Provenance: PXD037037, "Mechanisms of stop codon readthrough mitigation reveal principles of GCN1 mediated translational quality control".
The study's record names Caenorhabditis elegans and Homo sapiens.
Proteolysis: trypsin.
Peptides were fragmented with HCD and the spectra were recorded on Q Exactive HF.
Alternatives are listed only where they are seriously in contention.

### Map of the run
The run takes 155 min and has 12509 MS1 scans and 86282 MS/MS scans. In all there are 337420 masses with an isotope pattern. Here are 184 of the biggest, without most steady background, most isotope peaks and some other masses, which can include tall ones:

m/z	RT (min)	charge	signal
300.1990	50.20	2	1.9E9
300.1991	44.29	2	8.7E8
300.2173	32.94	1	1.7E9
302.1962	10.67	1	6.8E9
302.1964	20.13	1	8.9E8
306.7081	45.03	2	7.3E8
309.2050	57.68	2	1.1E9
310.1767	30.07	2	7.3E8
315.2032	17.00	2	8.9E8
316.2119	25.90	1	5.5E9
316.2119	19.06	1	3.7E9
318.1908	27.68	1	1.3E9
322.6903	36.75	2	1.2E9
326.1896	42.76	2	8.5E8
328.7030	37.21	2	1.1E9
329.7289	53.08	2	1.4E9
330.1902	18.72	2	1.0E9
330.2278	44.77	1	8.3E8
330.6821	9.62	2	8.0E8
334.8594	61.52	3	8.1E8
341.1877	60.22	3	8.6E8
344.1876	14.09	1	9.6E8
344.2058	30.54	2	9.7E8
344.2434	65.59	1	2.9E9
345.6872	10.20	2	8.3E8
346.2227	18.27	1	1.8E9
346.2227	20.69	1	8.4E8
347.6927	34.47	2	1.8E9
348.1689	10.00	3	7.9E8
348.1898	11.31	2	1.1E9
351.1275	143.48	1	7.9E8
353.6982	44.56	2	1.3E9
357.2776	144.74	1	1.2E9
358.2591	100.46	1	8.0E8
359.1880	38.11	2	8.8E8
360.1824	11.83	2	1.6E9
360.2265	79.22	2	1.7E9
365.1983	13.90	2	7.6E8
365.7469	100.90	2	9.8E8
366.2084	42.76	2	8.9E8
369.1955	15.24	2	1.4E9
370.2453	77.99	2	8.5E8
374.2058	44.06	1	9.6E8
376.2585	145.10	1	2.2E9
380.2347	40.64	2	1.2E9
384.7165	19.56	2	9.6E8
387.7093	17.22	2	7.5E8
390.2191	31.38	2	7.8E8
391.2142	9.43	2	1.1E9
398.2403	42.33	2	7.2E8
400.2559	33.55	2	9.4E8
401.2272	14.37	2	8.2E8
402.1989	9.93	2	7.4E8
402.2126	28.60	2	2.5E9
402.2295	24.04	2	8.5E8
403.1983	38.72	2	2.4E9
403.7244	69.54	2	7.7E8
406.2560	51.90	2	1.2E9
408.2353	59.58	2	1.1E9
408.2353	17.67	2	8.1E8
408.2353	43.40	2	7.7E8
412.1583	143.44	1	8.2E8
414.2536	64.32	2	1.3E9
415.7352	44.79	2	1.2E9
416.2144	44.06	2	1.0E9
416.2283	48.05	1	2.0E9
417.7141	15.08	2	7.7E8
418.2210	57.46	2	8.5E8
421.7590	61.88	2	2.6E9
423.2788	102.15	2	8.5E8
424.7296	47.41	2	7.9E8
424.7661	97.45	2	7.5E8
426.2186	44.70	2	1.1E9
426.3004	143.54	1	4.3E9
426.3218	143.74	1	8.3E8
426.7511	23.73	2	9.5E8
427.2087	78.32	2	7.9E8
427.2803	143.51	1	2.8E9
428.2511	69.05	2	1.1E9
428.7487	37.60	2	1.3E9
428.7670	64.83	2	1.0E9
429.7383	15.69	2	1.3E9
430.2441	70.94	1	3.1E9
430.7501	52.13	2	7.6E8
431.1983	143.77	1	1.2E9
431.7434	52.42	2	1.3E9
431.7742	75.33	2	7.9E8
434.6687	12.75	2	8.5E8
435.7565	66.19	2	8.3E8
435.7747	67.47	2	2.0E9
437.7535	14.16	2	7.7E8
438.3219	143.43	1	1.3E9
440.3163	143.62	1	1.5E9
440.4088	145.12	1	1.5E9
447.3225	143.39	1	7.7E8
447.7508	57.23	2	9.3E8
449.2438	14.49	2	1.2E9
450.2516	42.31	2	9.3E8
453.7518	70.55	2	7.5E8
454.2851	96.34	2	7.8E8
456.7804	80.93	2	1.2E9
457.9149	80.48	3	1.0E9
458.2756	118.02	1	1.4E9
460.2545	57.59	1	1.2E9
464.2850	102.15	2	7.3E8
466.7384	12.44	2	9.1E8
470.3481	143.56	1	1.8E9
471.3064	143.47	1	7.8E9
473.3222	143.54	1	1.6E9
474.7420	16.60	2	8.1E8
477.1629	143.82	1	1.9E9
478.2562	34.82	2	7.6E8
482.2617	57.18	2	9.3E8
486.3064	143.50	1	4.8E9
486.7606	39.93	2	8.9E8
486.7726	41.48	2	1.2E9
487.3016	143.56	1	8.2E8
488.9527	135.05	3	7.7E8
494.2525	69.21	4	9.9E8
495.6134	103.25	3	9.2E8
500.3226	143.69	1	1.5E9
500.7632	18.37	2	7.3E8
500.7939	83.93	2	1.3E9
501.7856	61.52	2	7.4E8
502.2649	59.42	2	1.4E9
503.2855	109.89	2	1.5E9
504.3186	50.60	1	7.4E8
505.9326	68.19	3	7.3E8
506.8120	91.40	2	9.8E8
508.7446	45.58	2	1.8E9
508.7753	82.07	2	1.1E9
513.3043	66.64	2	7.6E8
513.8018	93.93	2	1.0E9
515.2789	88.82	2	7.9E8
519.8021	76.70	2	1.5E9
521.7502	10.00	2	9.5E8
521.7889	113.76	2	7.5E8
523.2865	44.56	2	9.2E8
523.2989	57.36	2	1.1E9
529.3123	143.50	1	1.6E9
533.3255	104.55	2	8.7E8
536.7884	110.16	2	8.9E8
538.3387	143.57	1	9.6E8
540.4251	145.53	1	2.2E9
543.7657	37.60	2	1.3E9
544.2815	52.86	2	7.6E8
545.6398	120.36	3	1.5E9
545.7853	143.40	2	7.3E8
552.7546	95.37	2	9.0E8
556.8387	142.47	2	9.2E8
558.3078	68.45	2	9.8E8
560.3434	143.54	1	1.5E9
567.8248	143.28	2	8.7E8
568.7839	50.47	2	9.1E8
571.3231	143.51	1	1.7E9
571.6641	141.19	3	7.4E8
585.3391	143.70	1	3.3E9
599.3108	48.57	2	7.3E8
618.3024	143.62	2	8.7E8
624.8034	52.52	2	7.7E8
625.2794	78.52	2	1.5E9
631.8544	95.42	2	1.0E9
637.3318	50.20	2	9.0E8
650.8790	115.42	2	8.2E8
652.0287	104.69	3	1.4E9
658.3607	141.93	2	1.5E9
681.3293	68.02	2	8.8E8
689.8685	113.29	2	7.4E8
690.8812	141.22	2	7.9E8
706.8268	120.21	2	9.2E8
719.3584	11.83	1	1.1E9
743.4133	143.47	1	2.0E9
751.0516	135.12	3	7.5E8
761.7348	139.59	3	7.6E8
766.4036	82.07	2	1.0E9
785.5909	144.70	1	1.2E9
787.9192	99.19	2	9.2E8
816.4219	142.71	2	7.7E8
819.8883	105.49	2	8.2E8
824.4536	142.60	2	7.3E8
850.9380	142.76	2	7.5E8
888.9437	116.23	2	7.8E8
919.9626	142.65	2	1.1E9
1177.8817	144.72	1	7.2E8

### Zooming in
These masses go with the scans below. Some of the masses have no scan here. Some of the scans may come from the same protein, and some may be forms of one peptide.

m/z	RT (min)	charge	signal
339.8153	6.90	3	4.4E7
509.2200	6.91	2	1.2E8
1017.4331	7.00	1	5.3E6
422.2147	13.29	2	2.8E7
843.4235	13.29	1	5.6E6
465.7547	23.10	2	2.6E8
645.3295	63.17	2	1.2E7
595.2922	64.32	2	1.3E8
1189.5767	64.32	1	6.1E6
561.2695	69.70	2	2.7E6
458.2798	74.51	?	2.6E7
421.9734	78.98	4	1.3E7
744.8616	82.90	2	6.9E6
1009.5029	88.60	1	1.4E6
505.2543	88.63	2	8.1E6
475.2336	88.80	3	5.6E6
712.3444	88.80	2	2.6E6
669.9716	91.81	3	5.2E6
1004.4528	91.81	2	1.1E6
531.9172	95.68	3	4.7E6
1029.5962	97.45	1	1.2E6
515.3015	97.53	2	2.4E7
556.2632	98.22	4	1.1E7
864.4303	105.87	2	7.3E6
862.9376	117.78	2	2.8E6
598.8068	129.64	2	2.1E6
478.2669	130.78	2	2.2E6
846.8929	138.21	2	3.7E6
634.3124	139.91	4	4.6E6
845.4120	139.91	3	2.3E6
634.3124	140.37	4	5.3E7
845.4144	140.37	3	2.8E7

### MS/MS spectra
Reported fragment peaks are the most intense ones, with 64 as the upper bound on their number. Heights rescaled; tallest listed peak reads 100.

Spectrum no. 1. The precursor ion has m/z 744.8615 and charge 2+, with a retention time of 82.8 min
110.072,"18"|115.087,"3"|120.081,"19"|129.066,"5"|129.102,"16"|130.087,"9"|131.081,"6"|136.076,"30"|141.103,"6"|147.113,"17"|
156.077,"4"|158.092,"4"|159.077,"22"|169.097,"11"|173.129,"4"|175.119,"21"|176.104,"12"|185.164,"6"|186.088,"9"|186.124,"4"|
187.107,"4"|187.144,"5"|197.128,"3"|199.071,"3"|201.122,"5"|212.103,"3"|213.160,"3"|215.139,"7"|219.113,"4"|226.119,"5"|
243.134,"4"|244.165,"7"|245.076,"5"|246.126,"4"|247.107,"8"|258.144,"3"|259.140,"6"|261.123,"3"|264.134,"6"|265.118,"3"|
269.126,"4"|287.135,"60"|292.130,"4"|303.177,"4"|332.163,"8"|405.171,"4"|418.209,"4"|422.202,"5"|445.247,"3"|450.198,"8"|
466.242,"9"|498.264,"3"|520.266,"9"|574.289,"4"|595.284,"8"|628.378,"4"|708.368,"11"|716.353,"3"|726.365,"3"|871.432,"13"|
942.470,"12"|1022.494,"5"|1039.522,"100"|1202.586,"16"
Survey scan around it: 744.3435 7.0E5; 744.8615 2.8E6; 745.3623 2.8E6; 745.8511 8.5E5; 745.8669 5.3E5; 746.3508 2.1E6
Proposed peptide: TGQYPAYLEYQR - very high
Labelled peaks: 131.081 -> a2, 136.076 -> Y immonium, 141.103 -> int(PA-CO), 158.092 -> y1-NH3, 159.077 -> b2, 169.097 -> int(PA), 175.119 -> y1, 186.088 -> int(GQ), 215.139 -> int(LE-CO), 243.134 -> int(LE), 259.140 -> a3, 261.123 -> int(YP), 264.134 -> int(QY-CO), 269.126 -> b3-H2O, 287.135 -> b3, 292.130 -> int(QY), 303.177 -> y2, 332.163 -> int(YPA), 422.202 -> a4, 445.247 -> int(PAYL), 450.198 -> b4, 466.242 -> y3, 520.266 -> y8^2, 574.289 -> int(PAYLE), 595.284 -> y4, 708.368 -> y5, 871.432 -> y6, 942.470 -> y7, 1022.494 -> y8-NH3, 1039.522 -> y8, 1202.586 -> y9

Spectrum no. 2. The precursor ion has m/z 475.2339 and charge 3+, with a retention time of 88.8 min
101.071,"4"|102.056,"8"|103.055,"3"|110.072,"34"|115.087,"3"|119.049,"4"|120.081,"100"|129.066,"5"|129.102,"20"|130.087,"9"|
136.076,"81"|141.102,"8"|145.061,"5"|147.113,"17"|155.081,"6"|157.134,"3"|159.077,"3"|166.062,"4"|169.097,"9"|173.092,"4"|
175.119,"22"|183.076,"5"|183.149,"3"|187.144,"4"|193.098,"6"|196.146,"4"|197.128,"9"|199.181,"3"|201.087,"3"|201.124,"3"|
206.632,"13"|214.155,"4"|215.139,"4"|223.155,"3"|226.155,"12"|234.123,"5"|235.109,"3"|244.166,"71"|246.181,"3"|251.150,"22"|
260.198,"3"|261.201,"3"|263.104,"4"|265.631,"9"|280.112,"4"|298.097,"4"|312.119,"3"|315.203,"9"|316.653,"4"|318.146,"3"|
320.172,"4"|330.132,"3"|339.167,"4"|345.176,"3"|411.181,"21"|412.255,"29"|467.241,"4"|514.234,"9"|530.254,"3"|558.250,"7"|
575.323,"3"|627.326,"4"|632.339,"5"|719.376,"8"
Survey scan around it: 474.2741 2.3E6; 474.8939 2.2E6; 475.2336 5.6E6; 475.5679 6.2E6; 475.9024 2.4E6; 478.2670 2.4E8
Proposed peptide: LHC(cam)FFSGYPAPK - very high
Labelled peaks: 110.072 -> H immonium, 120.081 -> F immonium, 129.102 -> y1-H2O, 130.087 -> y1-NH3, 136.076 -> Y immonium, 141.102 -> int(PA-CO), 145.061 -> int(SG), 147.113 -> y1, 169.097 -> int(PA), 206.632 -> y4^2, 223.155 -> a2, 226.155 -> y2-H2O, 235.109 -> int(FS), 244.166 -> y2, 251.150 -> b2, 298.097 -> int(HC(cam)), 315.203 -> y3, 318.146 -> int(GYP), 411.181 -> b3, 412.255 -> y4, 530.254 -> a4, 558.250 -> b4, 575.323 -> y5, 632.339 -> y6, 719.376 -> y7

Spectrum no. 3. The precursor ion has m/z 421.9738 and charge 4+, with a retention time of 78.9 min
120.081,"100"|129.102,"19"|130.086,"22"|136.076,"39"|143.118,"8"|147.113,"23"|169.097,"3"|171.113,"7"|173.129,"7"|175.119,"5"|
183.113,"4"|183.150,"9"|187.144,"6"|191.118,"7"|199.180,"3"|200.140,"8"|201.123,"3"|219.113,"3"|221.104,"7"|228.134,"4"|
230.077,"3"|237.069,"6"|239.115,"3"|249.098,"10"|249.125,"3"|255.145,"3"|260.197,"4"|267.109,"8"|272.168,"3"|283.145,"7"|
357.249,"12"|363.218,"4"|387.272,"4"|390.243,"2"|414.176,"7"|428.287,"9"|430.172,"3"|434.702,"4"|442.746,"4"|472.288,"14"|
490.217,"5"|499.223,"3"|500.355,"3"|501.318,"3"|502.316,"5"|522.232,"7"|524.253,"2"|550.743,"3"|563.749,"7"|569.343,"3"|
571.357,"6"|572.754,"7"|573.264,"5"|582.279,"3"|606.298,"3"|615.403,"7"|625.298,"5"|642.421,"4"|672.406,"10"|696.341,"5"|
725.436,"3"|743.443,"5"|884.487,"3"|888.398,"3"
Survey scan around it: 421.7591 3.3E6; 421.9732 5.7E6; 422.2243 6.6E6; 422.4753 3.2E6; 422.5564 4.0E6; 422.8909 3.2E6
Proposed peptide: FEHYESIHTIAPIK - very high
Labelled peaks: 120.081 -> F immonium, 129.102 -> y1-H2O, 130.086 -> y1-NH3, 136.076 -> Y immonium, 147.113 -> y1, 169.097 -> int(AP), 173.129 -> int(SI-CO), 183.113 -> int(SI-H2O), 201.123 -> int(SI), 221.104 -> int(HT-H2O), 239.115 -> int(HT), 249.098 -> int(EH-H2O), 249.125 -> a2, 260.197 -> y2, 267.109 -> int(EH), 357.249 -> y3, 390.243 -> y7^2, 414.176 -> b3, 428.287 -> y4, 430.172 -> int(EHY), 522.232 -> b8^2, 563.749 -> b9-H2O^2, 572.754 -> b9^2, 642.421 -> y6

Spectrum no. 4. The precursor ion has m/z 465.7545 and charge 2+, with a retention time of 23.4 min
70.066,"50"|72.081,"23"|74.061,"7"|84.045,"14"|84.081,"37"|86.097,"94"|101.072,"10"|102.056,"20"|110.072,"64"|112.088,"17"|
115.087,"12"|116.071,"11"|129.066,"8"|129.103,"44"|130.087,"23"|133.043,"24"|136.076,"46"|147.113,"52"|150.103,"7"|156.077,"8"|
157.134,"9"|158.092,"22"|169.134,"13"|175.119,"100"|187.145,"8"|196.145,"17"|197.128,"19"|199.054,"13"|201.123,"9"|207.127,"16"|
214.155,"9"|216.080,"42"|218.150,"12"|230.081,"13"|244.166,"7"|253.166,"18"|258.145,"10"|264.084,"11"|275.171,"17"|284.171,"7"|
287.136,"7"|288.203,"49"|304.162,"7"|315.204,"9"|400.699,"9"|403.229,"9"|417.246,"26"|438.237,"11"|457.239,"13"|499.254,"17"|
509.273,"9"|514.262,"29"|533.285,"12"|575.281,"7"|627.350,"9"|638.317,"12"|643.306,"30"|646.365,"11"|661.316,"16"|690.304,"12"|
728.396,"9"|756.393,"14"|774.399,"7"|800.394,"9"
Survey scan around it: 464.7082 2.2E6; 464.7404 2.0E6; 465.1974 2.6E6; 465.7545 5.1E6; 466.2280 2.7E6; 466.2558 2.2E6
Proposed peptide: LREDLER - low
Labelled peaks: 84.045 -> E-H2O immonium, 86.097 -> L/I immonium, 102.056 -> E immonium, 112.088 -> R-NH3 immonium, 158.092 -> y1-NH3, 175.119 -> y1, 253.166 -> b2-NH3, 287.136 -> y2-NH3, 304.162 -> y2, 400.699 -> y6-NH3^2, 417.246 -> y3, 457.239 -> parent-NH3^2, 514.262 -> b4, 627.350 -> b5, 643.306 -> y5-H2O, 661.316 -> y5, 728.396 -> a6, 756.393 -> b6, 800.394 -> y6-NH3

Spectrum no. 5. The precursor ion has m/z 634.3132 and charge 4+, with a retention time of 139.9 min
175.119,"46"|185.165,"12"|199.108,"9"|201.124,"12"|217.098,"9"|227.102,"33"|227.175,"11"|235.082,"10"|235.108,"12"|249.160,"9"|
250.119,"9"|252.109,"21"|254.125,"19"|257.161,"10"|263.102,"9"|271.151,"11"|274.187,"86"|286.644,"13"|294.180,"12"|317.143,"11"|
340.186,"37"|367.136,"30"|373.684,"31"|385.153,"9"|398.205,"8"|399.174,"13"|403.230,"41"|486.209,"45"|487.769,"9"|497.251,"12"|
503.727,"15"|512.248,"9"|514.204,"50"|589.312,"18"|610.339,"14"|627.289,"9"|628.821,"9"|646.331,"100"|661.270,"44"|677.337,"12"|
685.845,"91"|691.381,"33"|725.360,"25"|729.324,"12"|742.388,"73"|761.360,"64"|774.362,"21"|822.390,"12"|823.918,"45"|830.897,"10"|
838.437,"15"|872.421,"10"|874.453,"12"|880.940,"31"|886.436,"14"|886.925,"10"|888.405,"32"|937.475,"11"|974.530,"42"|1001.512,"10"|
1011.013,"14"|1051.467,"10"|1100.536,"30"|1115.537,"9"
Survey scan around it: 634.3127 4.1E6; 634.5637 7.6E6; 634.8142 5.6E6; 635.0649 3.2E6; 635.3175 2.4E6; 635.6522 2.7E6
Proposed peptide: FDNHFINYLNRPEIDGWEVR - very high
Labelled peaks: 175.119 -> y1, 199.108 -> int(PE-CO), 227.102 -> int(PE), 235.108 -> a2, 252.109 -> int(NH), 257.161 -> y2-NH3, 263.102 -> b2, 271.151 -> int(NR), 274.187 -> y2, 286.644 -> y4-NH3^2, 340.186 -> int(PEI), 367.136 -> int(DNH), 403.230 -> y3, 486.209 -> a4, 497.251 -> int(NRPE), 514.204 -> b4, 589.312 -> y4, 628.821 -> y10^2, 646.331 -> y5, 661.270 -> b5, 677.337 -> y11-NH3^2, 685.845 -> y11^2, 742.388 -> y12^2, 761.360 -> y6, 774.362 -> b6, 822.390 -> b13-NH3^2, 823.918 -> y13^2, 830.897 -> b13^2, 872.421 -> y14-NH3^2, 874.453 -> y7, 880.940 -> y14^2, 888.405 -> b7, 937.475 -> y15^2, 1011.013 -> y16^2, 1051.467 -> b8, 1100.536 -> y9

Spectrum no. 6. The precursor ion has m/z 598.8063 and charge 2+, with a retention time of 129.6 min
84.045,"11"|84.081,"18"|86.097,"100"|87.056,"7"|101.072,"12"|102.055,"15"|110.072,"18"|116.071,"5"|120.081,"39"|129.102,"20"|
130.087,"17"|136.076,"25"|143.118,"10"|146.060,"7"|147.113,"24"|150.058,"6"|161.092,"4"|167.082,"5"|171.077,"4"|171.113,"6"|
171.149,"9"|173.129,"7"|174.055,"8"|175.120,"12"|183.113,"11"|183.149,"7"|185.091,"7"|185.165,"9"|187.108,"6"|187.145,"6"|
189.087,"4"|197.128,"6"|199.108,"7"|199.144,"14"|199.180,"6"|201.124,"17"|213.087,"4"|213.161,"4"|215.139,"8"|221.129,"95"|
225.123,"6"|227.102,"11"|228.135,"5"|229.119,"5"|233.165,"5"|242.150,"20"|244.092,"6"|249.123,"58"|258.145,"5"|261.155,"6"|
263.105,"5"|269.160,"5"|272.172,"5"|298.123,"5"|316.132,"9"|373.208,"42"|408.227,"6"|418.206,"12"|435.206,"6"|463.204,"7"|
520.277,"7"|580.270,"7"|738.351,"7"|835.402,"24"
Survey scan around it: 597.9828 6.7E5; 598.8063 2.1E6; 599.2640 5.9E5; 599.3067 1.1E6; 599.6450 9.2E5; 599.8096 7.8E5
Proposed peptide: TFLPSMFPEK - very high
Labelled peaks: 84.045 -> E-H2O immonium, 84.081 -> K-NH3 immonium, 86.097 -> L/I immonium, 102.055 -> E immonium, 120.081 -> F immonium, 129.102 -> y1-H2O, 130.087 -> y1-NH3, 147.113 -> y1, 167.082 -> int(PS-H2O), 185.091 -> int(PS), 199.108 -> int(PE-CO), 221.129 -> a2, 227.102 -> int(PE), 249.123 -> b2, 258.145 -> y2-H2O, 298.123 -> int(PSM-H2O), 316.132 -> int(PSM), 373.208 -> y3, 418.206 -> y7^2, 463.204 -> int(PSMF), 520.277 -> y4, 738.351 -> y6, 835.402 -> y7

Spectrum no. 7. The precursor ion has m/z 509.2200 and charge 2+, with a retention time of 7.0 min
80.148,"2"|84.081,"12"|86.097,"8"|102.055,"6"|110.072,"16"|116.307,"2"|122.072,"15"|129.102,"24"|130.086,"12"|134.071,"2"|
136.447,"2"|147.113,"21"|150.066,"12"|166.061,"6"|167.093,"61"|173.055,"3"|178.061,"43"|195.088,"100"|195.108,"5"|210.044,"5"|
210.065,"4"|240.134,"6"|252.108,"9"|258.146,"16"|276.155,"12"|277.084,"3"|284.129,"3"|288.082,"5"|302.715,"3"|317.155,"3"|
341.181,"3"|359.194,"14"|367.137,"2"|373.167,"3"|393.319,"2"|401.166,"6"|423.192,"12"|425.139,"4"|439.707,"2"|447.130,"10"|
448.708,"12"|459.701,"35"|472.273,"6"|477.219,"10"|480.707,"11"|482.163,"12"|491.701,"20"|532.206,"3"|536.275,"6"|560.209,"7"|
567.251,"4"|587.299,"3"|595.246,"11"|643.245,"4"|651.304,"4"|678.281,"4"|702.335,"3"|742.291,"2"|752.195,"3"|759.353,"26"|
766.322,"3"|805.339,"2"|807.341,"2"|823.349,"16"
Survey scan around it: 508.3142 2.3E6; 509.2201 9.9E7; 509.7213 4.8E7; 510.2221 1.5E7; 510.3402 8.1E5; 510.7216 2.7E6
Proposed peptide: GHGDDIM(ox)EK - very high
Labelled peaks: 84.081 -> K-NH3 immonium, 86.097 -> L/I immonium, 102.055 -> E immonium, 110.072 -> H immonium, 129.102 -> y1-H2O, 130.086 -> y1-NH3, 147.113 -> y1, 167.093 -> a2, 173.055 -> int(GD), 195.088 -> b2, 252.108 -> b3, 258.146 -> y2-H2O, 276.155 -> y2, 277.084 -> int(M(ox)E), 288.082 -> int(GDD), 359.194 -> y3-CH4SO, 367.137 -> b4, 401.166 -> int(GDDI), 423.192 -> y3, 425.139 -> int(HGDD), 448.708 -> y8-CH4SO^2, 472.273 -> y4-CH4SO, 477.219 -> parent-CH4SO^2, 480.707 -> y8^2, 482.163 -> b5, 536.275 -> y4, 567.251 -> a6, 595.246 -> b6, 651.304 -> y5, 678.281 -> b7-CH4SO, 702.335 -> y6-CH4SO, 759.353 -> y7-CH4SO, 766.322 -> y6, 805.339 -> y7-H2O, 823.349 -> y7

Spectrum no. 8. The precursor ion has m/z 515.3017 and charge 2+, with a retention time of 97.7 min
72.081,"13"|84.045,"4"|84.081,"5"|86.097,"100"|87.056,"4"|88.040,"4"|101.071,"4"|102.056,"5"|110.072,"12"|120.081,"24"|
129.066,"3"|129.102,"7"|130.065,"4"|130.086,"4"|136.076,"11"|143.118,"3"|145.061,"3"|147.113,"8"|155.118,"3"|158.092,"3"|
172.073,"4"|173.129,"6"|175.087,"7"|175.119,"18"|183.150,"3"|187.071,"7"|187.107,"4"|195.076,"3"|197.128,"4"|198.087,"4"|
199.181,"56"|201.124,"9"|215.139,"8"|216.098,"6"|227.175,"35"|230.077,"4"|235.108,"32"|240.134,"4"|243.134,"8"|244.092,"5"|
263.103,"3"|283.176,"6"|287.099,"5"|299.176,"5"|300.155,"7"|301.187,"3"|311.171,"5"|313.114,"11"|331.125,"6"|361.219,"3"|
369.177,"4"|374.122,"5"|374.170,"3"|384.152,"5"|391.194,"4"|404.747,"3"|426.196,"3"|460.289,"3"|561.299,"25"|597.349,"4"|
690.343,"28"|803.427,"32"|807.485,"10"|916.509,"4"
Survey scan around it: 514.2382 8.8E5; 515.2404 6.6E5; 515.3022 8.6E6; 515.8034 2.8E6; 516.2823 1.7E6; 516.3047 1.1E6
Proposed peptide: LLIEGLSER - very high
Labelled peaks: 84.045 -> E-H2O immonium, 86.097 -> L/I immonium, 102.056 -> E immonium, 158.092 -> y1-NH3, 173.129 -> int(LS-CO), 175.119 -> y1, 187.071 -> int(EG), 199.181 -> a2, 201.124 -> int(LS), 215.139 -> int(IE-CO), 227.175 -> b2, 243.134 -> int(IE), 300.155 -> int(IEG), 374.170 -> y3-NH3, 391.194 -> y3, 561.299 -> y5, 690.343 -> y6, 803.427 -> y7, 916.509 -> y8

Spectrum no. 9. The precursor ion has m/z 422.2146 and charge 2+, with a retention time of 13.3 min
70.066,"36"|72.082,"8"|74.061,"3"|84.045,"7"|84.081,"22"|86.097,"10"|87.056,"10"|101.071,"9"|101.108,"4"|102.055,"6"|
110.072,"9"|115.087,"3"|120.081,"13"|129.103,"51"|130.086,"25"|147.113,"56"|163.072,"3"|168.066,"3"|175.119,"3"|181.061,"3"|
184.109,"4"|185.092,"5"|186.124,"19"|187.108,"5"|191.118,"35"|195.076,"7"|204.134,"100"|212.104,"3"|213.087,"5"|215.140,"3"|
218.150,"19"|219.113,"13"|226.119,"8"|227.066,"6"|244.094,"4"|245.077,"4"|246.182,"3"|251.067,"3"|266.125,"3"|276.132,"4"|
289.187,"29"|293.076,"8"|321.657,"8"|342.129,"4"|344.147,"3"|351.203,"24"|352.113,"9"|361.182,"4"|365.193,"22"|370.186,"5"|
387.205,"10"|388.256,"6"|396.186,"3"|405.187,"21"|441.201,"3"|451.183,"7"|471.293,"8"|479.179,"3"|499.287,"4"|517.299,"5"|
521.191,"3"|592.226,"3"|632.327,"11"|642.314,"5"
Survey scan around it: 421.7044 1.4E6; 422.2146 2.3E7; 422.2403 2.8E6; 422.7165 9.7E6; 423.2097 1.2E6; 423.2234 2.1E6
Proposed peptide: NPDEVAAK - very high
Labelled peaks: 70.066 -> P immonium, 72.082 -> V immonium, 84.045 -> E-H2O immonium, 84.081 -> K-NH3 immonium, 87.056 -> a1, 101.108 -> K immonium, 102.055 -> E immonium, 129.103 -> y1-H2O, 130.086 -> y1-NH3, 147.113 -> y1, 184.109 -> a2, 195.076 -> b2-NH3, 212.104 -> b2, 218.150 -> y2, 289.187 -> y3, 342.129 -> int(PDE), 344.147 -> int(DEV), 365.193 -> y7^2, 388.256 -> y4, 441.201 -> int(PDEV), 499.287 -> y5-H2O, 517.299 -> y5, 632.327 -> y6

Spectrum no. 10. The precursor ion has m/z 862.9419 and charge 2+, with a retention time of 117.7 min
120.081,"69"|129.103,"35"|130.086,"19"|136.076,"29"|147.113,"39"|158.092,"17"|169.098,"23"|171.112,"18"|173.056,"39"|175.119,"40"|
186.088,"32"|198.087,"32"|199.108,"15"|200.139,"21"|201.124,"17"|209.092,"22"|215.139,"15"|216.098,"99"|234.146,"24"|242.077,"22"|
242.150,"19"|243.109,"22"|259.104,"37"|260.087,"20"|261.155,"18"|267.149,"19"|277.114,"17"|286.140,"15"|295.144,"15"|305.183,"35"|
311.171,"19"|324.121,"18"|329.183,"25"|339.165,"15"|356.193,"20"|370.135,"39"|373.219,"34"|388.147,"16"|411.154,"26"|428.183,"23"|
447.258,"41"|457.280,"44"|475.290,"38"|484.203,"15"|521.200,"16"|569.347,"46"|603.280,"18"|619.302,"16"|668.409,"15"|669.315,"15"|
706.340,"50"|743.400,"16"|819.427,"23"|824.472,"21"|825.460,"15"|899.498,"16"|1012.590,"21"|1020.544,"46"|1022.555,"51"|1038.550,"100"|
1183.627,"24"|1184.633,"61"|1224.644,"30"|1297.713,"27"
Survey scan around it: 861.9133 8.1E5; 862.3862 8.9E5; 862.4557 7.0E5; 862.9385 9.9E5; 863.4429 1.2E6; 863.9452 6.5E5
Proposed peptide: GDSQLSVP(ox)TTTFGIASK - moderate
Labelled peaks: 120.081 -> F immonium, 129.103 -> y1-H2O, 130.086 -> y1-NH3, 147.113 -> y1, 173.056 -> b2, 234.146 -> y2, 242.077 -> b3-H2O, 242.150 -> int(GIA), 260.087 -> b3, 305.183 -> y3, 311.171 -> int(SQL-H2O), 329.183 -> int(SQL), 370.135 -> b4-H2O, 388.147 -> b4, 457.280 -> y5-H2O, 475.290 -> y5, 484.203 -> b5-NH3, 669.315 -> b7-H2O, 1020.544 -> y10-H2O, 1038.550 -> y10, 1224.644 -> y12

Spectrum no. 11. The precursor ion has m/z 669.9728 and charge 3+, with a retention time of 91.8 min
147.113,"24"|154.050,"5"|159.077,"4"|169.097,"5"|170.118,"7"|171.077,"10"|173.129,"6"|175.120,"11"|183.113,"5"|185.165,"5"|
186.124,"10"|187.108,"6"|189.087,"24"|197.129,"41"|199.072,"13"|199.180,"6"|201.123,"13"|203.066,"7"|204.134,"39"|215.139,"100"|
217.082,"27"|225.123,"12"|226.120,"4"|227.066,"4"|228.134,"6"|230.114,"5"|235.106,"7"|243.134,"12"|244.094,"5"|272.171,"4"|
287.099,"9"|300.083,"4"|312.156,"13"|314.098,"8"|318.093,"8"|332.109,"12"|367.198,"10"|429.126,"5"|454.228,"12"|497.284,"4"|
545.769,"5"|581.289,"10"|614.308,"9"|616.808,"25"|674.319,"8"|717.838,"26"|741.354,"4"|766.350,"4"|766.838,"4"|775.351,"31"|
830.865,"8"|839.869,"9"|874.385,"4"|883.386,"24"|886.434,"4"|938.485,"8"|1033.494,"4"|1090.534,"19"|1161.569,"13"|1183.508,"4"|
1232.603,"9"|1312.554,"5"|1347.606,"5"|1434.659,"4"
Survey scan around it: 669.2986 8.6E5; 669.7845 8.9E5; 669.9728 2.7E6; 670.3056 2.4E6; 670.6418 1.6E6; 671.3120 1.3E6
Proposed peptide: EISEDSDAAGFRFESYGK - very high
Labelled peaks: 147.113 -> y1, 173.129 -> int(IS-CO), 183.113 -> int(IS-H2O), 186.124 -> y2-H2O, 187.108 -> y2-NH3, 189.087 -> int(SE-CO), 199.072 -> int(SE-H2O), 201.123 -> int(IS), 203.066 -> int(DS), 204.134 -> y2, 215.139 -> a2, 217.082 -> int(SE), 225.123 -> b2-H2O, 243.134 -> b2, 300.083 -> int(DSD-H2O), 312.156 -> b3-H2O, 314.098 -> int(SED-H2O), 318.093 -> int(DSD), 332.109 -> int(SED), 367.198 -> y3, 454.228 -> y4, 545.769 -> y9^2, 581.289 -> y10^2, 616.808 -> y11^2, 674.319 -> y12^2, 717.838 -> y13^2, 766.350 -> y14-H2O^2, 766.838 -> y14-NH3^2, 775.351 -> y14^2, 830.865 -> y15-H2O^2, 839.869 -> y15^2, 874.385 -> y16-H2O^2, 883.386 -> y16^2, 886.434 -> y7, 1090.534 -> y9, 1161.569 -> y10, 1232.603 -> y11, 1434.659 -> y13

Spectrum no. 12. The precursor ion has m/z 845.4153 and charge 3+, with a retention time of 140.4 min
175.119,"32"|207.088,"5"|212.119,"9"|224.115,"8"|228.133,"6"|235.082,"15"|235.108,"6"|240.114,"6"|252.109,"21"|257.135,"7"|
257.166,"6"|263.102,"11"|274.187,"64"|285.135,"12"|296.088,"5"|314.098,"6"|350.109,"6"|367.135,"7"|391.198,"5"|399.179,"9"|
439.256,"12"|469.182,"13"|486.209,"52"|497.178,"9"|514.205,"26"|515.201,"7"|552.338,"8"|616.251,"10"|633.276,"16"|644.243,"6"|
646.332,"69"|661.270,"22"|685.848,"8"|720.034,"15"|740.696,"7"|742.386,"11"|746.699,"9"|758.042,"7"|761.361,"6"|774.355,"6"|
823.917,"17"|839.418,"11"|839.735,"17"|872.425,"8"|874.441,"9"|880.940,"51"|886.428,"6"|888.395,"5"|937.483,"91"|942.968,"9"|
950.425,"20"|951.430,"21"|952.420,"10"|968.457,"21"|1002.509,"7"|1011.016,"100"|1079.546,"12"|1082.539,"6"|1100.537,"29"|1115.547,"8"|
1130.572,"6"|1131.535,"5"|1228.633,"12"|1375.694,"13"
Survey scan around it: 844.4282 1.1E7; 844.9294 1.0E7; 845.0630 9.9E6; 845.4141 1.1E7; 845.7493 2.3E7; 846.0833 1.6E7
The same neutral mass as scan 5, at another charge and at about the same time. Shared peaks include scan 5's y7, y9, y11^2, y12^2, y13^2, y14^2, y15^2 and y16^2.
Proposed peptide: FDNHFINYLNRPEIDGWEVR - very high
Labelled peaks: 175.119 -> y1, 224.115 -> int(NH-CO), 228.133 -> int(IN), 235.108 -> a2, 252.109 -> int(NH), 263.102 -> b2, 274.187 -> y2, 285.135 -> int(HF), 367.135 -> int(DNH), 391.198 -> int(INY), 399.179 -> int(NHF), 486.209 -> a4, 497.178 -> b4-NH3, 514.205 -> b4, 633.276 -> a5, 644.243 -> b5-NH3, 646.332 -> y5, 661.270 -> b5, 685.848 -> y11^2, 720.034 -> y17^3, 742.386 -> y12^2, 758.042 -> y18^3, 761.361 -> y6, 774.355 -> b6, 823.917 -> y13^2, 839.735 -> parent-NH3^3, 872.425 -> y14-NH3^2, 874.441 -> y7, 880.940 -> y14^2, 888.395 -> b7, 937.483 -> y15^2, 1002.509 -> y16-NH3^2, 1011.016 -> y16^2, 1079.546 -> y17^2, 1100.537 -> y9

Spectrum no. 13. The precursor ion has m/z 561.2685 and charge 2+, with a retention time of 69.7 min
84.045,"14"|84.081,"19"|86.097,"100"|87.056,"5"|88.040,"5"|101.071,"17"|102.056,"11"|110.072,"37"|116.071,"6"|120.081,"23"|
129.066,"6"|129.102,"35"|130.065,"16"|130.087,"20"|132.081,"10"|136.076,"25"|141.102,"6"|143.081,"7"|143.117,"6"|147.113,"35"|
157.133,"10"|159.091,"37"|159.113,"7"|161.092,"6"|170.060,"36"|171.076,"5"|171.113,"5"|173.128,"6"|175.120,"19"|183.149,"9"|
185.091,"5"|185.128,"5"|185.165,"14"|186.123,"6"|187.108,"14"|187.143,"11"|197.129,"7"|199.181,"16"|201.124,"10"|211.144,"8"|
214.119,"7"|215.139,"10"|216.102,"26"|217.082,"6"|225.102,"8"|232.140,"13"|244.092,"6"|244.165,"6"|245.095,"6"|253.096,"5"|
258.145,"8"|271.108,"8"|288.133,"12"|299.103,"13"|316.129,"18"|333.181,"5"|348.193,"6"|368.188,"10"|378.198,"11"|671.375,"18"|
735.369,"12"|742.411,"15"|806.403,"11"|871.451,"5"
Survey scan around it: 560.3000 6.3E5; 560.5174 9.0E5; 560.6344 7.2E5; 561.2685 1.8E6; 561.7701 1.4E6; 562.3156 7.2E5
Proposed peptide: WEAPM(ox)ISGSK - high
Labelled peaks: 84.045 -> E-H2O immonium, 84.081 -> K-NH3 immonium, 86.097 -> L/I immonium, 102.056 -> E immonium, 129.102 -> y1-H2O, 130.087 -> y1-NH3, 147.113 -> y1, 159.091 -> W immonium, 258.145 -> int(ISG), 288.133 -> a2, 316.129 -> b2, 368.188 -> y7^2, 378.198 -> y4, 671.375 -> y7-CH4SO, 735.369 -> y7, 742.411 -> y8-CH4SO, 806.403 -> y8, 871.451 -> y9-CH4SO

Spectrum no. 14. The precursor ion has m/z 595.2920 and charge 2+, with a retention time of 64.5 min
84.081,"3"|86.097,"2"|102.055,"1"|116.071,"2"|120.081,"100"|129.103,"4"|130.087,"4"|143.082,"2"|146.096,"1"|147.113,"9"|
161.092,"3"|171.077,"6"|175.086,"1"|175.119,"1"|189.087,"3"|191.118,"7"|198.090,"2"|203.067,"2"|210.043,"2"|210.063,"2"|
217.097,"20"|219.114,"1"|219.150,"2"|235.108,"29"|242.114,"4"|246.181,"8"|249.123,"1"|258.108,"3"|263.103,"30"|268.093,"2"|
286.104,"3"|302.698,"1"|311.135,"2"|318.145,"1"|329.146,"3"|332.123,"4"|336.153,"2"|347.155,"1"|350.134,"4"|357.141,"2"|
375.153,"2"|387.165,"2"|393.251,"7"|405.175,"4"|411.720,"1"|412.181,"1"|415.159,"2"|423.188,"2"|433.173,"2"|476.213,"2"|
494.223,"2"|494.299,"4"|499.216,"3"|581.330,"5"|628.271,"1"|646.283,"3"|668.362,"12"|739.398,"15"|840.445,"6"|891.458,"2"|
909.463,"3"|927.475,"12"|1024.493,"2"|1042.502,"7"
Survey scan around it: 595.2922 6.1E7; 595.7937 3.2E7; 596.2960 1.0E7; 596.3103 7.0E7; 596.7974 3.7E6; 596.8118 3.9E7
Proposed peptide: FDSTASSTFVK - very high
Labelled peaks: 84.081 -> K-NH3 immonium, 120.081 -> F immonium, 129.103 -> y1-H2O, 130.087 -> y1-NH3, 147.113 -> y1, 161.092 -> int(ST-CO), 171.077 -> int(ST-H2O), 189.087 -> int(ST), 203.067 -> int(DS), 235.108 -> a2, 246.181 -> y2, 249.123 -> int(TF), 263.103 -> b2, 318.145 -> int(STF-H2O), 332.123 -> b3-H2O, 336.153 -> int(STF), 347.155 -> int(STAS), 350.134 -> b3, 375.153 -> int(DSTA), 393.251 -> y3, 411.720 -> y8-H2O^2, 423.188 -> int(SSTF), 433.173 -> b4-H2O, 494.299 -> y4, 581.330 -> y5, 668.362 -> y6, 739.398 -> y7, 840.445 -> y8, 909.463 -> y9-H2O, 927.475 -> y9, 1024.493 -> y10-H2O, 1042.502 -> y10

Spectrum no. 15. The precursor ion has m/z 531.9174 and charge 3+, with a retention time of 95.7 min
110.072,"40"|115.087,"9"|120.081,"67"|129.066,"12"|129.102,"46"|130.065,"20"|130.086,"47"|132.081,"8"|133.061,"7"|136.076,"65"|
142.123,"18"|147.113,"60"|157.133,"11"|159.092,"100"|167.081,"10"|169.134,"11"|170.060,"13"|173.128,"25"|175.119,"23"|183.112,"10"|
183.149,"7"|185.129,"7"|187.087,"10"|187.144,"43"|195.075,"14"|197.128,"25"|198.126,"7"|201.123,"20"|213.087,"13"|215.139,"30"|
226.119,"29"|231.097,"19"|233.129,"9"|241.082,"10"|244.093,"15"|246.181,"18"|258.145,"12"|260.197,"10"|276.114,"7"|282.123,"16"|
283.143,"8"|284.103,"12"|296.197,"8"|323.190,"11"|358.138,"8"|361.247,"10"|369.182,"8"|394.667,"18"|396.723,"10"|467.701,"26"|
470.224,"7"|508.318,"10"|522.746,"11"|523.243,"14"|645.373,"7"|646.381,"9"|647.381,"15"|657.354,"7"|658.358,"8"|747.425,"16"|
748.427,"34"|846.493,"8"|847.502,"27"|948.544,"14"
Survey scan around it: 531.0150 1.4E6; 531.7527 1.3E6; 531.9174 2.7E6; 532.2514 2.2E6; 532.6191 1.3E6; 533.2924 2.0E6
Proposed peptide: EEWNGADFHYVVK - very high
Labelled peaks: 110.072 -> H immonium, 120.081 -> F immonium, 129.102 -> y1-H2O, 130.086 -> y1-NH3, 136.076 -> Y immonium, 147.113 -> y1, 159.092 -> W immonium, 173.128 -> y3^2, 231.097 -> a2, 241.082 -> b2-H2O, 244.093 -> int(GAD), 246.181 -> y2, 323.190 -> y5^2, 358.138 -> int(NGAD), 396.723 -> y6^2, 508.318 -> y4, 645.373 -> y5

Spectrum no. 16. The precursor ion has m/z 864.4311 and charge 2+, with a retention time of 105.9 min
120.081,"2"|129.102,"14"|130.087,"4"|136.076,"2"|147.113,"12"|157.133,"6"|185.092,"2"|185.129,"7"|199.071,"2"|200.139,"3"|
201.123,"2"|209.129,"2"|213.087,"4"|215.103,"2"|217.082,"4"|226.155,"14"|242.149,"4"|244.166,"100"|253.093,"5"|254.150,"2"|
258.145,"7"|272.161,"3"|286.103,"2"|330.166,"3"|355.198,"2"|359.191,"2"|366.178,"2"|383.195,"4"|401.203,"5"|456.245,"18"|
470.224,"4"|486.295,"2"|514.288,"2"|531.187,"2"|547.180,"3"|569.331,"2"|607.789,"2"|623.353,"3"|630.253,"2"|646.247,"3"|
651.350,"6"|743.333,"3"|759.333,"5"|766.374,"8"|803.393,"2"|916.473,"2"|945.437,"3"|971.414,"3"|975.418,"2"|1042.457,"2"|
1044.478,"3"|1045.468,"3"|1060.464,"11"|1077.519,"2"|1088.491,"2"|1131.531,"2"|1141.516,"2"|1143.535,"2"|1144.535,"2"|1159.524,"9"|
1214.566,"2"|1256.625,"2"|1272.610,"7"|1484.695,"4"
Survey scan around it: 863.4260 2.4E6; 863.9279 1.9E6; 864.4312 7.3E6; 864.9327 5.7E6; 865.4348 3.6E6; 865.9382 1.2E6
Proposed peptide: unidentified

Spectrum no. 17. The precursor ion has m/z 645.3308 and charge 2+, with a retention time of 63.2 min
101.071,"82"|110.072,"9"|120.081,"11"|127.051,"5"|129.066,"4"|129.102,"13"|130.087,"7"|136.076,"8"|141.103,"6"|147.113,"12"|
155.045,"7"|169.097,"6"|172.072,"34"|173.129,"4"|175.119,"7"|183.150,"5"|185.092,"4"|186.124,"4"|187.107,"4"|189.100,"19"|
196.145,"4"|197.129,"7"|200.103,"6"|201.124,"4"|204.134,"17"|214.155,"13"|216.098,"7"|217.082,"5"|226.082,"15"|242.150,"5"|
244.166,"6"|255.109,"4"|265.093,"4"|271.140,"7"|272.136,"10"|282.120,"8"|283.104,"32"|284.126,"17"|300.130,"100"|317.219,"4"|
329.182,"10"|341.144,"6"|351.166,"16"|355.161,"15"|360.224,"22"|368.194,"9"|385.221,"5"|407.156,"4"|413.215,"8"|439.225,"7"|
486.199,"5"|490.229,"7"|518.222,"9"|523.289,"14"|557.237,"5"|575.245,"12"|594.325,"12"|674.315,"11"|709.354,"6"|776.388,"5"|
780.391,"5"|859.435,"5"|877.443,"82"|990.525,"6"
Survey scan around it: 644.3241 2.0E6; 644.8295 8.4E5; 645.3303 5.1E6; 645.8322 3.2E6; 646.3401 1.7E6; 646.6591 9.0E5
Proposed peptide: GNQIPADAYGVGK - very high
Labelled peaks: 101.071 -> Q immonium, 129.102 -> y1-H2O, 130.087 -> y1-NH3, 136.076 -> Y immonium, 141.103 -> int(PA-CO), 147.113 -> y1, 155.045 -> b2-NH3, 169.097 -> int(PA), 172.072 -> b2, 186.124 -> y2-H2O, 187.107 -> y2-NH3, 204.134 -> y2, 214.155 -> int(QI-CO), 242.150 -> int(QI), 272.136 -> a3, 282.120 -> b3-H2O, 283.104 -> b3-NH3, 284.126 -> int(PAD), 300.130 -> b3, 355.161 -> int(PADA), 360.224 -> y4, 385.221 -> a4, 407.156 -> int(DAYG), 413.215 -> b4, 439.225 -> y9^2, 518.222 -> int(PADAY), 523.289 -> y5, 575.245 -> int(PADAYG), 594.325 -> y6, 709.354 -> y7, 780.391 -> y8, 859.435 -> y9-H2O, 877.443 -> y9, 990.525 -> y10

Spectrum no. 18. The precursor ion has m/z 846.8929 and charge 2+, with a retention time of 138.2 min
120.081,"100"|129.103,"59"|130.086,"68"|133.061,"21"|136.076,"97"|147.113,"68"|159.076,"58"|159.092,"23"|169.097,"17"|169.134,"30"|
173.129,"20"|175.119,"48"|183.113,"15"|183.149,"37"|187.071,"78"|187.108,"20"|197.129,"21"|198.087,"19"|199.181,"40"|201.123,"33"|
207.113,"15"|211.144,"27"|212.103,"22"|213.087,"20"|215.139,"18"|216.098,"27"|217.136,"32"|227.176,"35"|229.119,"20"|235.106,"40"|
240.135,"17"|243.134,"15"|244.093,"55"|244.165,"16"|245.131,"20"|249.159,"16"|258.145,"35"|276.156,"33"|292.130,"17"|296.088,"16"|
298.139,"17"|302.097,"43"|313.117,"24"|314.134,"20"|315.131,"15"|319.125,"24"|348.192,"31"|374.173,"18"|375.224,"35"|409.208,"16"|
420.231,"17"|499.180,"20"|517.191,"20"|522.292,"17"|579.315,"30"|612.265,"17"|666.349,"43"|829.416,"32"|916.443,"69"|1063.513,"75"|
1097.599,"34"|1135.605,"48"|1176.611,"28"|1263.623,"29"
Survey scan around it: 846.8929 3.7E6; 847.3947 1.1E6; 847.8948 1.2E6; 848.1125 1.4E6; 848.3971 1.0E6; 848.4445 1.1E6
Proposed peptide: DADQSLFSYSGFVEK - very high
Labelled peaks: 120.081 -> F immonium, 129.103 -> y1-H2O, 130.086 -> y1-NH3, 136.076 -> Y immonium, 147.113 -> y1, 159.076 -> a2, 173.129 -> int(SL-CO), 183.113 -> int(SL-H2O), 187.071 -> b2, 198.087 -> int(QS-H2O), 201.123 -> int(SL), 207.113 -> int(FS-CO), 216.098 -> int(QS), 229.119 -> int(VE), 235.106 -> int(FS), 244.093 -> int(DQ), 258.145 -> y2-H2O, 276.156 -> y2, 292.130 -> int(SGF), 302.097 -> b3, 315.131 -> int(ADQ), 348.192 -> int(SLF), 375.224 -> y3, 499.180 -> b5-H2O, 517.191 -> b5, 522.292 -> y4, 579.315 -> y5, 612.265 -> b6-H2O, 666.349 -> y6, 829.416 -> y7, 916.443 -> y8, 1063.513 -> y9, 1263.623 -> y11

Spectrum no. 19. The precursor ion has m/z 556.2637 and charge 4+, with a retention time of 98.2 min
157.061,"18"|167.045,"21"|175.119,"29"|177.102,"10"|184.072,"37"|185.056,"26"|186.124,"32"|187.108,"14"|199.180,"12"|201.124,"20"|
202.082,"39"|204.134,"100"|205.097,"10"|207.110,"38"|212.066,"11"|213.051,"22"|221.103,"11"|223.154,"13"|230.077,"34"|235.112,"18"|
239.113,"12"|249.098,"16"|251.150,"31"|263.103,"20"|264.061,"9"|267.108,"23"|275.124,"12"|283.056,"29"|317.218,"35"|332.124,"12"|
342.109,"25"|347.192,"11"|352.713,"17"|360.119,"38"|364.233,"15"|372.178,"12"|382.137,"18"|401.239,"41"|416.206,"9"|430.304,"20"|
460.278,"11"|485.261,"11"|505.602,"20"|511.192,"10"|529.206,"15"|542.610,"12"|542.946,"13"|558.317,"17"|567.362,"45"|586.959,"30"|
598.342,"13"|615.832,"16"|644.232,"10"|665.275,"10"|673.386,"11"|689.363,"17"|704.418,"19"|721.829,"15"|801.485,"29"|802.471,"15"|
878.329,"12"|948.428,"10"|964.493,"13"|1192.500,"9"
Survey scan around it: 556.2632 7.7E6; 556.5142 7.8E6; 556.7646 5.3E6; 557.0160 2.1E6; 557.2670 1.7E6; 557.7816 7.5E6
Proposed peptide: NDSFDEHFDLSNPHHLIGK - very high
Labelled peaks: 186.124 -> y2-H2O, 187.108 -> y2-NH3, 201.124 -> int(LS), 202.082 -> a2, 204.134 -> y2, 212.066 -> b2-H2O, 213.051 -> b2-NH3, 223.154 -> int(HL-CO), 230.077 -> b2, 239.113 -> int(EH-CO), 249.098 -> int(EH-H2O), 251.150 -> int(HL), 263.103 -> int(FD), 267.108 -> int(EH), 275.124 -> int(HH), 317.218 -> y3, 352.713 -> y6^2, 364.233 -> int(HLI), 372.178 -> int(PHH), 382.137 -> int(DEH), 401.239 -> y7^2, 430.304 -> y4, 485.261 -> int(PHHL), 505.602 -> y13^3, 529.206 -> int(FDEH), 558.317 -> y10^2, 567.362 -> y5, 586.959 -> y15^3, 598.342 -> int(PHHLI), 615.832 -> y11^2, 689.363 -> y12^2, 704.418 -> y6, 801.485 -> y7

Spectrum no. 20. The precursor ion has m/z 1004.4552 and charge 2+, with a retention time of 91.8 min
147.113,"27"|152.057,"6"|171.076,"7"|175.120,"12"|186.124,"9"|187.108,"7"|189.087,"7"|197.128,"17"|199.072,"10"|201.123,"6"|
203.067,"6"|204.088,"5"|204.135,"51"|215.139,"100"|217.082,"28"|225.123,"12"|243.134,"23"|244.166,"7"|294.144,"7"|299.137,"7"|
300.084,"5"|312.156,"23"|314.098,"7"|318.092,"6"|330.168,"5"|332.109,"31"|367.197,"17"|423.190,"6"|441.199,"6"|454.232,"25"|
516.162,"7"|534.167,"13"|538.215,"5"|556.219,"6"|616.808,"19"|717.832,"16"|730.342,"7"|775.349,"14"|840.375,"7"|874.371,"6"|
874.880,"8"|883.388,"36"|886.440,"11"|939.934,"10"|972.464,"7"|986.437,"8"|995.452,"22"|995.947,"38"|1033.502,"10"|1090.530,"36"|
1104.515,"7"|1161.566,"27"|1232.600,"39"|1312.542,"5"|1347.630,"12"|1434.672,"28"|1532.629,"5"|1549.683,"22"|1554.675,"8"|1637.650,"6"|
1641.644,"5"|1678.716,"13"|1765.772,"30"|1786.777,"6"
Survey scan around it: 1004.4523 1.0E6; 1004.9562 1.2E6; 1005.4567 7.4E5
Same neutral mass as scan 11, in a different charge state and at about the same time. Shared peaks include scan 11's y9, y10, y11, y11^2, y13, y13^2, y14^2 and y16^2.
Proposed peptide: EISEDSDAAGFRFESYGK - very high
Labelled peaks: 147.113 -> y1, 186.124 -> y2-H2O, 187.108 -> y2-NH3, 189.087 -> int(SE-CO), 199.072 -> int(SE-H2O), 201.123 -> int(IS), 203.067 -> int(DS), 204.135 -> y2, 215.139 -> a2, 217.082 -> int(SE), 225.123 -> b2-H2O, 243.134 -> b2, 300.084 -> int(DSD-H2O), 312.156 -> b3-H2O, 314.098 -> int(SED-H2O), 318.092 -> int(DSD), 330.168 -> b3, 332.109 -> int(SED), 367.197 -> y3, 441.199 -> b4-H2O, 454.232 -> y4, 556.219 -> b5-H2O, 616.808 -> y11^2, 717.832 -> y13^2, 730.342 -> y6, 775.349 -> y14^2, 874.371 -> y16-H2O^2, 874.880 -> y16-NH3^2, 883.388 -> y16^2, 886.440 -> y7, 939.934 -> y17^2, 995.452 -> parent-H2O^2, 995.947 -> parent-NH3^2, 1033.502 -> y8, 1090.530 -> y9, 1161.566 -> y10, 1232.600 -> y11, 1347.630 -> y12, 1434.672 -> y13, 1549.683 -> y14, 1554.675 -> b14, 1678.716 -> y15, 1765.772 -> y16, 1786.777 -> b16-H2O

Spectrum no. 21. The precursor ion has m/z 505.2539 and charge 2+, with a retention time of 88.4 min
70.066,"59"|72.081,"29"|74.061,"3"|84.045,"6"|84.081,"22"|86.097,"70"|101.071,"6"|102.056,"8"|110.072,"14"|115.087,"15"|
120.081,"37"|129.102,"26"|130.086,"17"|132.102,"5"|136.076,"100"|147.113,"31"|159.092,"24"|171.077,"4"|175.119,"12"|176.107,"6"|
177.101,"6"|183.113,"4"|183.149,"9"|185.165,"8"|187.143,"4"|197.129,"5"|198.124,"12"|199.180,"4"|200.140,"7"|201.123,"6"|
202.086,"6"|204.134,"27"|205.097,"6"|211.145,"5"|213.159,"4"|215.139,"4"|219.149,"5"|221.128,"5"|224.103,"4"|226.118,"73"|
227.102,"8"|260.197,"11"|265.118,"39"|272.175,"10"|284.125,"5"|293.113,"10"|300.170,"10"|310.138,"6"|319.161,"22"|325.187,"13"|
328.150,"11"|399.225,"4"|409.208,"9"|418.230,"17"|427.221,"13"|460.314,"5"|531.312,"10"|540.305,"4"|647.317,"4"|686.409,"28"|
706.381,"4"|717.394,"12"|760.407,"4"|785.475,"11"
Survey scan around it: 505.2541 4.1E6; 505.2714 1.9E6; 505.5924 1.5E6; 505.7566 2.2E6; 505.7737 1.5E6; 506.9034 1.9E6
Proposed peptide: YEWLVDGK - very high
Labelled peaks: 72.081 -> V immonium, 84.045 -> E-H2O immonium, 84.081 -> K-NH3 immonium, 86.097 -> L/I immonium, 102.056 -> E immonium, 129.102 -> y1-H2O, 130.086 -> y1-NH3, 136.076 -> Y immonium, 147.113 -> y1, 159.092 -> W immonium, 185.165 -> int(LV-CO), 204.134 -> y2, 213.159 -> int(LV), 265.118 -> a2, 272.175 -> int(WL-CO), 293.113 -> b2, 300.170 -> int(WL), 319.161 -> y3, 418.230 -> y4, 531.312 -> y5, 717.394 -> y6

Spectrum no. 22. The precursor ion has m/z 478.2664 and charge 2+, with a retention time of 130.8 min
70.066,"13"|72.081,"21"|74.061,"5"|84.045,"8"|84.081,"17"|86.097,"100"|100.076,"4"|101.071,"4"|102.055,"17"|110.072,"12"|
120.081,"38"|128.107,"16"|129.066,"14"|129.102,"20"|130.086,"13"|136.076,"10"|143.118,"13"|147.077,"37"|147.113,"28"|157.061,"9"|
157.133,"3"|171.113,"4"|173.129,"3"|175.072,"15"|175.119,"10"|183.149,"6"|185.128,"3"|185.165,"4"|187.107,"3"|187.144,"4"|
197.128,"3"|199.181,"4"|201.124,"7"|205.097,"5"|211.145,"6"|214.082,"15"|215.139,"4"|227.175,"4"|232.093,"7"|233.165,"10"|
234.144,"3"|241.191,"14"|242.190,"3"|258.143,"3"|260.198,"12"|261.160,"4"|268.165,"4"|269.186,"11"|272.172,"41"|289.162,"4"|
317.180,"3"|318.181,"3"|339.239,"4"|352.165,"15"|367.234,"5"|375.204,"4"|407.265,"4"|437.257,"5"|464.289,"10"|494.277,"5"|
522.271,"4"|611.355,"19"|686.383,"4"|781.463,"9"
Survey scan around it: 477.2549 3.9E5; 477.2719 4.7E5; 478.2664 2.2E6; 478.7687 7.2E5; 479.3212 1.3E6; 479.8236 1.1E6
Proposed peptide: SSGIFGFIK - very high
Labelled peaks: 84.081 -> K-NH3 immonium, 86.097 -> L/I immonium, 120.081 -> F immonium, 129.102 -> y1-H2O, 130.086 -> y1-NH3, 143.118 -> int(GI-CO), 147.077 -> a2, 147.113 -> y1, 157.061 -> b2-H2O, 171.113 -> int(GI), 175.072 -> b2, 205.097 -> int(FG), 214.082 -> b3-H2O, 232.093 -> b3, 233.165 -> int(IF-CO), 258.143 -> int(SGI), 260.198 -> y2, 261.160 -> int(IF), 318.181 -> int(GIF), 352.165 -> int(FGF), 375.204 -> int(GIFG), 407.265 -> y3, 464.289 -> y4, 611.355 -> y5, 781.463 -> y7

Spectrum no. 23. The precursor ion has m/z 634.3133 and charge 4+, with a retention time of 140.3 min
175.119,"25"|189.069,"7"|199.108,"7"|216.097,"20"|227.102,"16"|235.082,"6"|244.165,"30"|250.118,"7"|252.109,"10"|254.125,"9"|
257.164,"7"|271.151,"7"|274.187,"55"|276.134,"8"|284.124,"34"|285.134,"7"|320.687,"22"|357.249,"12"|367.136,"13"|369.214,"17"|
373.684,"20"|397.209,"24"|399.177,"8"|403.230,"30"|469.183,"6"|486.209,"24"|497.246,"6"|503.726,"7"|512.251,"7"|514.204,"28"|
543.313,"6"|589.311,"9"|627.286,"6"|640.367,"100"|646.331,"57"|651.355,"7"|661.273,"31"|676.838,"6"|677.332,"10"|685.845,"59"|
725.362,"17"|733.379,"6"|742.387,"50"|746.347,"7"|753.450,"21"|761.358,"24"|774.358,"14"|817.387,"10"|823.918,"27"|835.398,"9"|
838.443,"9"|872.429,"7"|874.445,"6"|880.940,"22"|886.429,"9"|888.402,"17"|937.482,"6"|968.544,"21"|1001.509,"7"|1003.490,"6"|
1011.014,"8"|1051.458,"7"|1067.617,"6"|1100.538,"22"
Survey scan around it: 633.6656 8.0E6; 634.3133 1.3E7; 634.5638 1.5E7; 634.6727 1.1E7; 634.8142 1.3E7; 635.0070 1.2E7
The same neutral mass as scan 12, in a different charge state and at about the same time. Shared peaks include scan 12's y7, y9, y11^2, y12^2, y13^2, y14^2, y15^2 and y16^2.
Proposed peptide: FDNHFINYLNRPEIDGWEVR - very high
Labelled peaks: 175.119 -> y1, 199.108 -> int(PE-CO), 227.102 -> int(PE), 252.109 -> int(NH), 257.164 -> y2-NH3, 271.151 -> int(NR), 274.187 -> y2, 285.134 -> int(HF), 367.136 -> int(DNH), 399.177 -> int(NHF), 403.230 -> y3, 486.209 -> a4, 497.246 -> int(NRPE), 514.204 -> b4, 589.311 -> y4, 646.331 -> y5, 661.273 -> b5, 676.838 -> y11-H2O^2, 677.332 -> y11-NH3^2, 685.845 -> y11^2, 733.379 -> y12-H2O^2, 742.387 -> y12^2, 761.358 -> y6, 774.358 -> b6, 823.918 -> y13^2, 872.429 -> y14-NH3^2, 874.445 -> y7, 880.940 -> y14^2, 888.402 -> b7, 937.482 -> y15^2, 1003.490 -> y8, 1011.014 -> y16^2, 1051.458 -> b8, 1100.538 -> y9
Likely interfering peptide: GVSGTFQSAVSQLPADLPK, 3+, precursor 634.67. Ions: 244.165 -> y2, 357.249 -> y3, 543.313 -> y5, 640.367 -> y6, 753.450 -> y7, 835.398 -> b9, 968.544 -> y9, 1067.617 -> y10

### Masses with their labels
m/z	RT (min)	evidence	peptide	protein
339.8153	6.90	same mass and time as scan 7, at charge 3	GHGDDIM(ox)EK	cox-5A
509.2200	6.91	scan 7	GHGDDIM(ox)EK	cox-5A
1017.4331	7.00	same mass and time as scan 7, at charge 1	GHGDDIM(ox)EK	cox-5A
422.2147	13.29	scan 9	NPDEVAAK	sax-7
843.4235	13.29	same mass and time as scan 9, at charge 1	NPDEVAAK	sax-7
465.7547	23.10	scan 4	LREDLER (uncertain)	rps-18 (or a close relative), if the peptide is right
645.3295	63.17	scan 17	GNQIPADAYGVGK	sax-7
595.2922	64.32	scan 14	FDSTASSTFVK	asp-6
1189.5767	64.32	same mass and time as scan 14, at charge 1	FDSTASSTFVK	asp-6
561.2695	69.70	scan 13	WEAPM(ox)ISGSK	sax-7
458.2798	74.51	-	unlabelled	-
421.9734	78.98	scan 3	FEHYESIHTIAPIK	sax-7
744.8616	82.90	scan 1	TGQYPAYLEYQR	asp-6
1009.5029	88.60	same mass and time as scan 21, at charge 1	YEWLVDGK	sax-7
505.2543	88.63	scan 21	YEWLVDGK	sax-7
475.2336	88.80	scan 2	LHC(cam)FFSGYPAPK	sax-7
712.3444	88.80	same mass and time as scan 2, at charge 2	LHC(cam)FFSGYPAPK	sax-7
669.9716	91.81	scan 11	EISEDSDAAGFRFESYGK	sax-7
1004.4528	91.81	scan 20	EISEDSDAAGFRFESYGK	sax-7
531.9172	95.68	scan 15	EEWNGADFHYVVK	sax-7
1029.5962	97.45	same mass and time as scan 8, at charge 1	LLIEGLSER	ttx-7
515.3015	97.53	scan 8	LLIEGLSER	ttx-7
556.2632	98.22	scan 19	NDSFDEHFDLSNPHHLIGK	mrps-27
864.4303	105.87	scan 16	unlabelled	-
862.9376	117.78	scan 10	GDSQLSVP(ox)TTTFGIASK (uncertain)	asp-6, if the peptide is right
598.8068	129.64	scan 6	TFLPSMFPEK	sax-7
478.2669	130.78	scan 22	SSGIFGFIK	hpo-27
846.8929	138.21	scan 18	DADQSLFSYSGFVEK	hpo-27
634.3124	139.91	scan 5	FDNHFINYLNRPEIDGWEVR	cox-5A
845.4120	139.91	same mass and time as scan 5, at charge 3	FDNHFINYLNRPEIDGWEVR	cox-5A
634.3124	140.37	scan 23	FDNHFINYLNRPEIDGWEVR	cox-5A
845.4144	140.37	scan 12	FDNHFINYLNRPEIDGWEVR	cox-5A

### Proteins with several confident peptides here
- Scans 1 and 14: 2 peptides of Aspartic protease 6 (asp-6, O01530). These scans cover residues 35-46 and 112-122 of its 389 residues. Scan 10 may belong here too.
- Scans 2, 3, 6, 9, 11, 13, 15, 17, 20 and 21: 9 peptides of Neuroglian (sax-7, Q53U87). These scans cover residues 85-94, 273-284, 293-310, 479-501, 572-579, 657-670, 755-762 and 779-791 of its 1331 residues.
- Scans 5, 7, 12 and 23: 2 peptides of Cytochrome c oxidase subunit 5A, mitochondrial (cox-5A, P55954). These scans cover residues 30-38 and 44-63 of its 174 residues.
- Scans 18 and 22: 2 peptides of Maestro heat-like repeat-containing protein family member 1 homolog (hpo-27, K8ERU3). These scans cover residues 770-778 and 1121-1135 of its 1768 residues.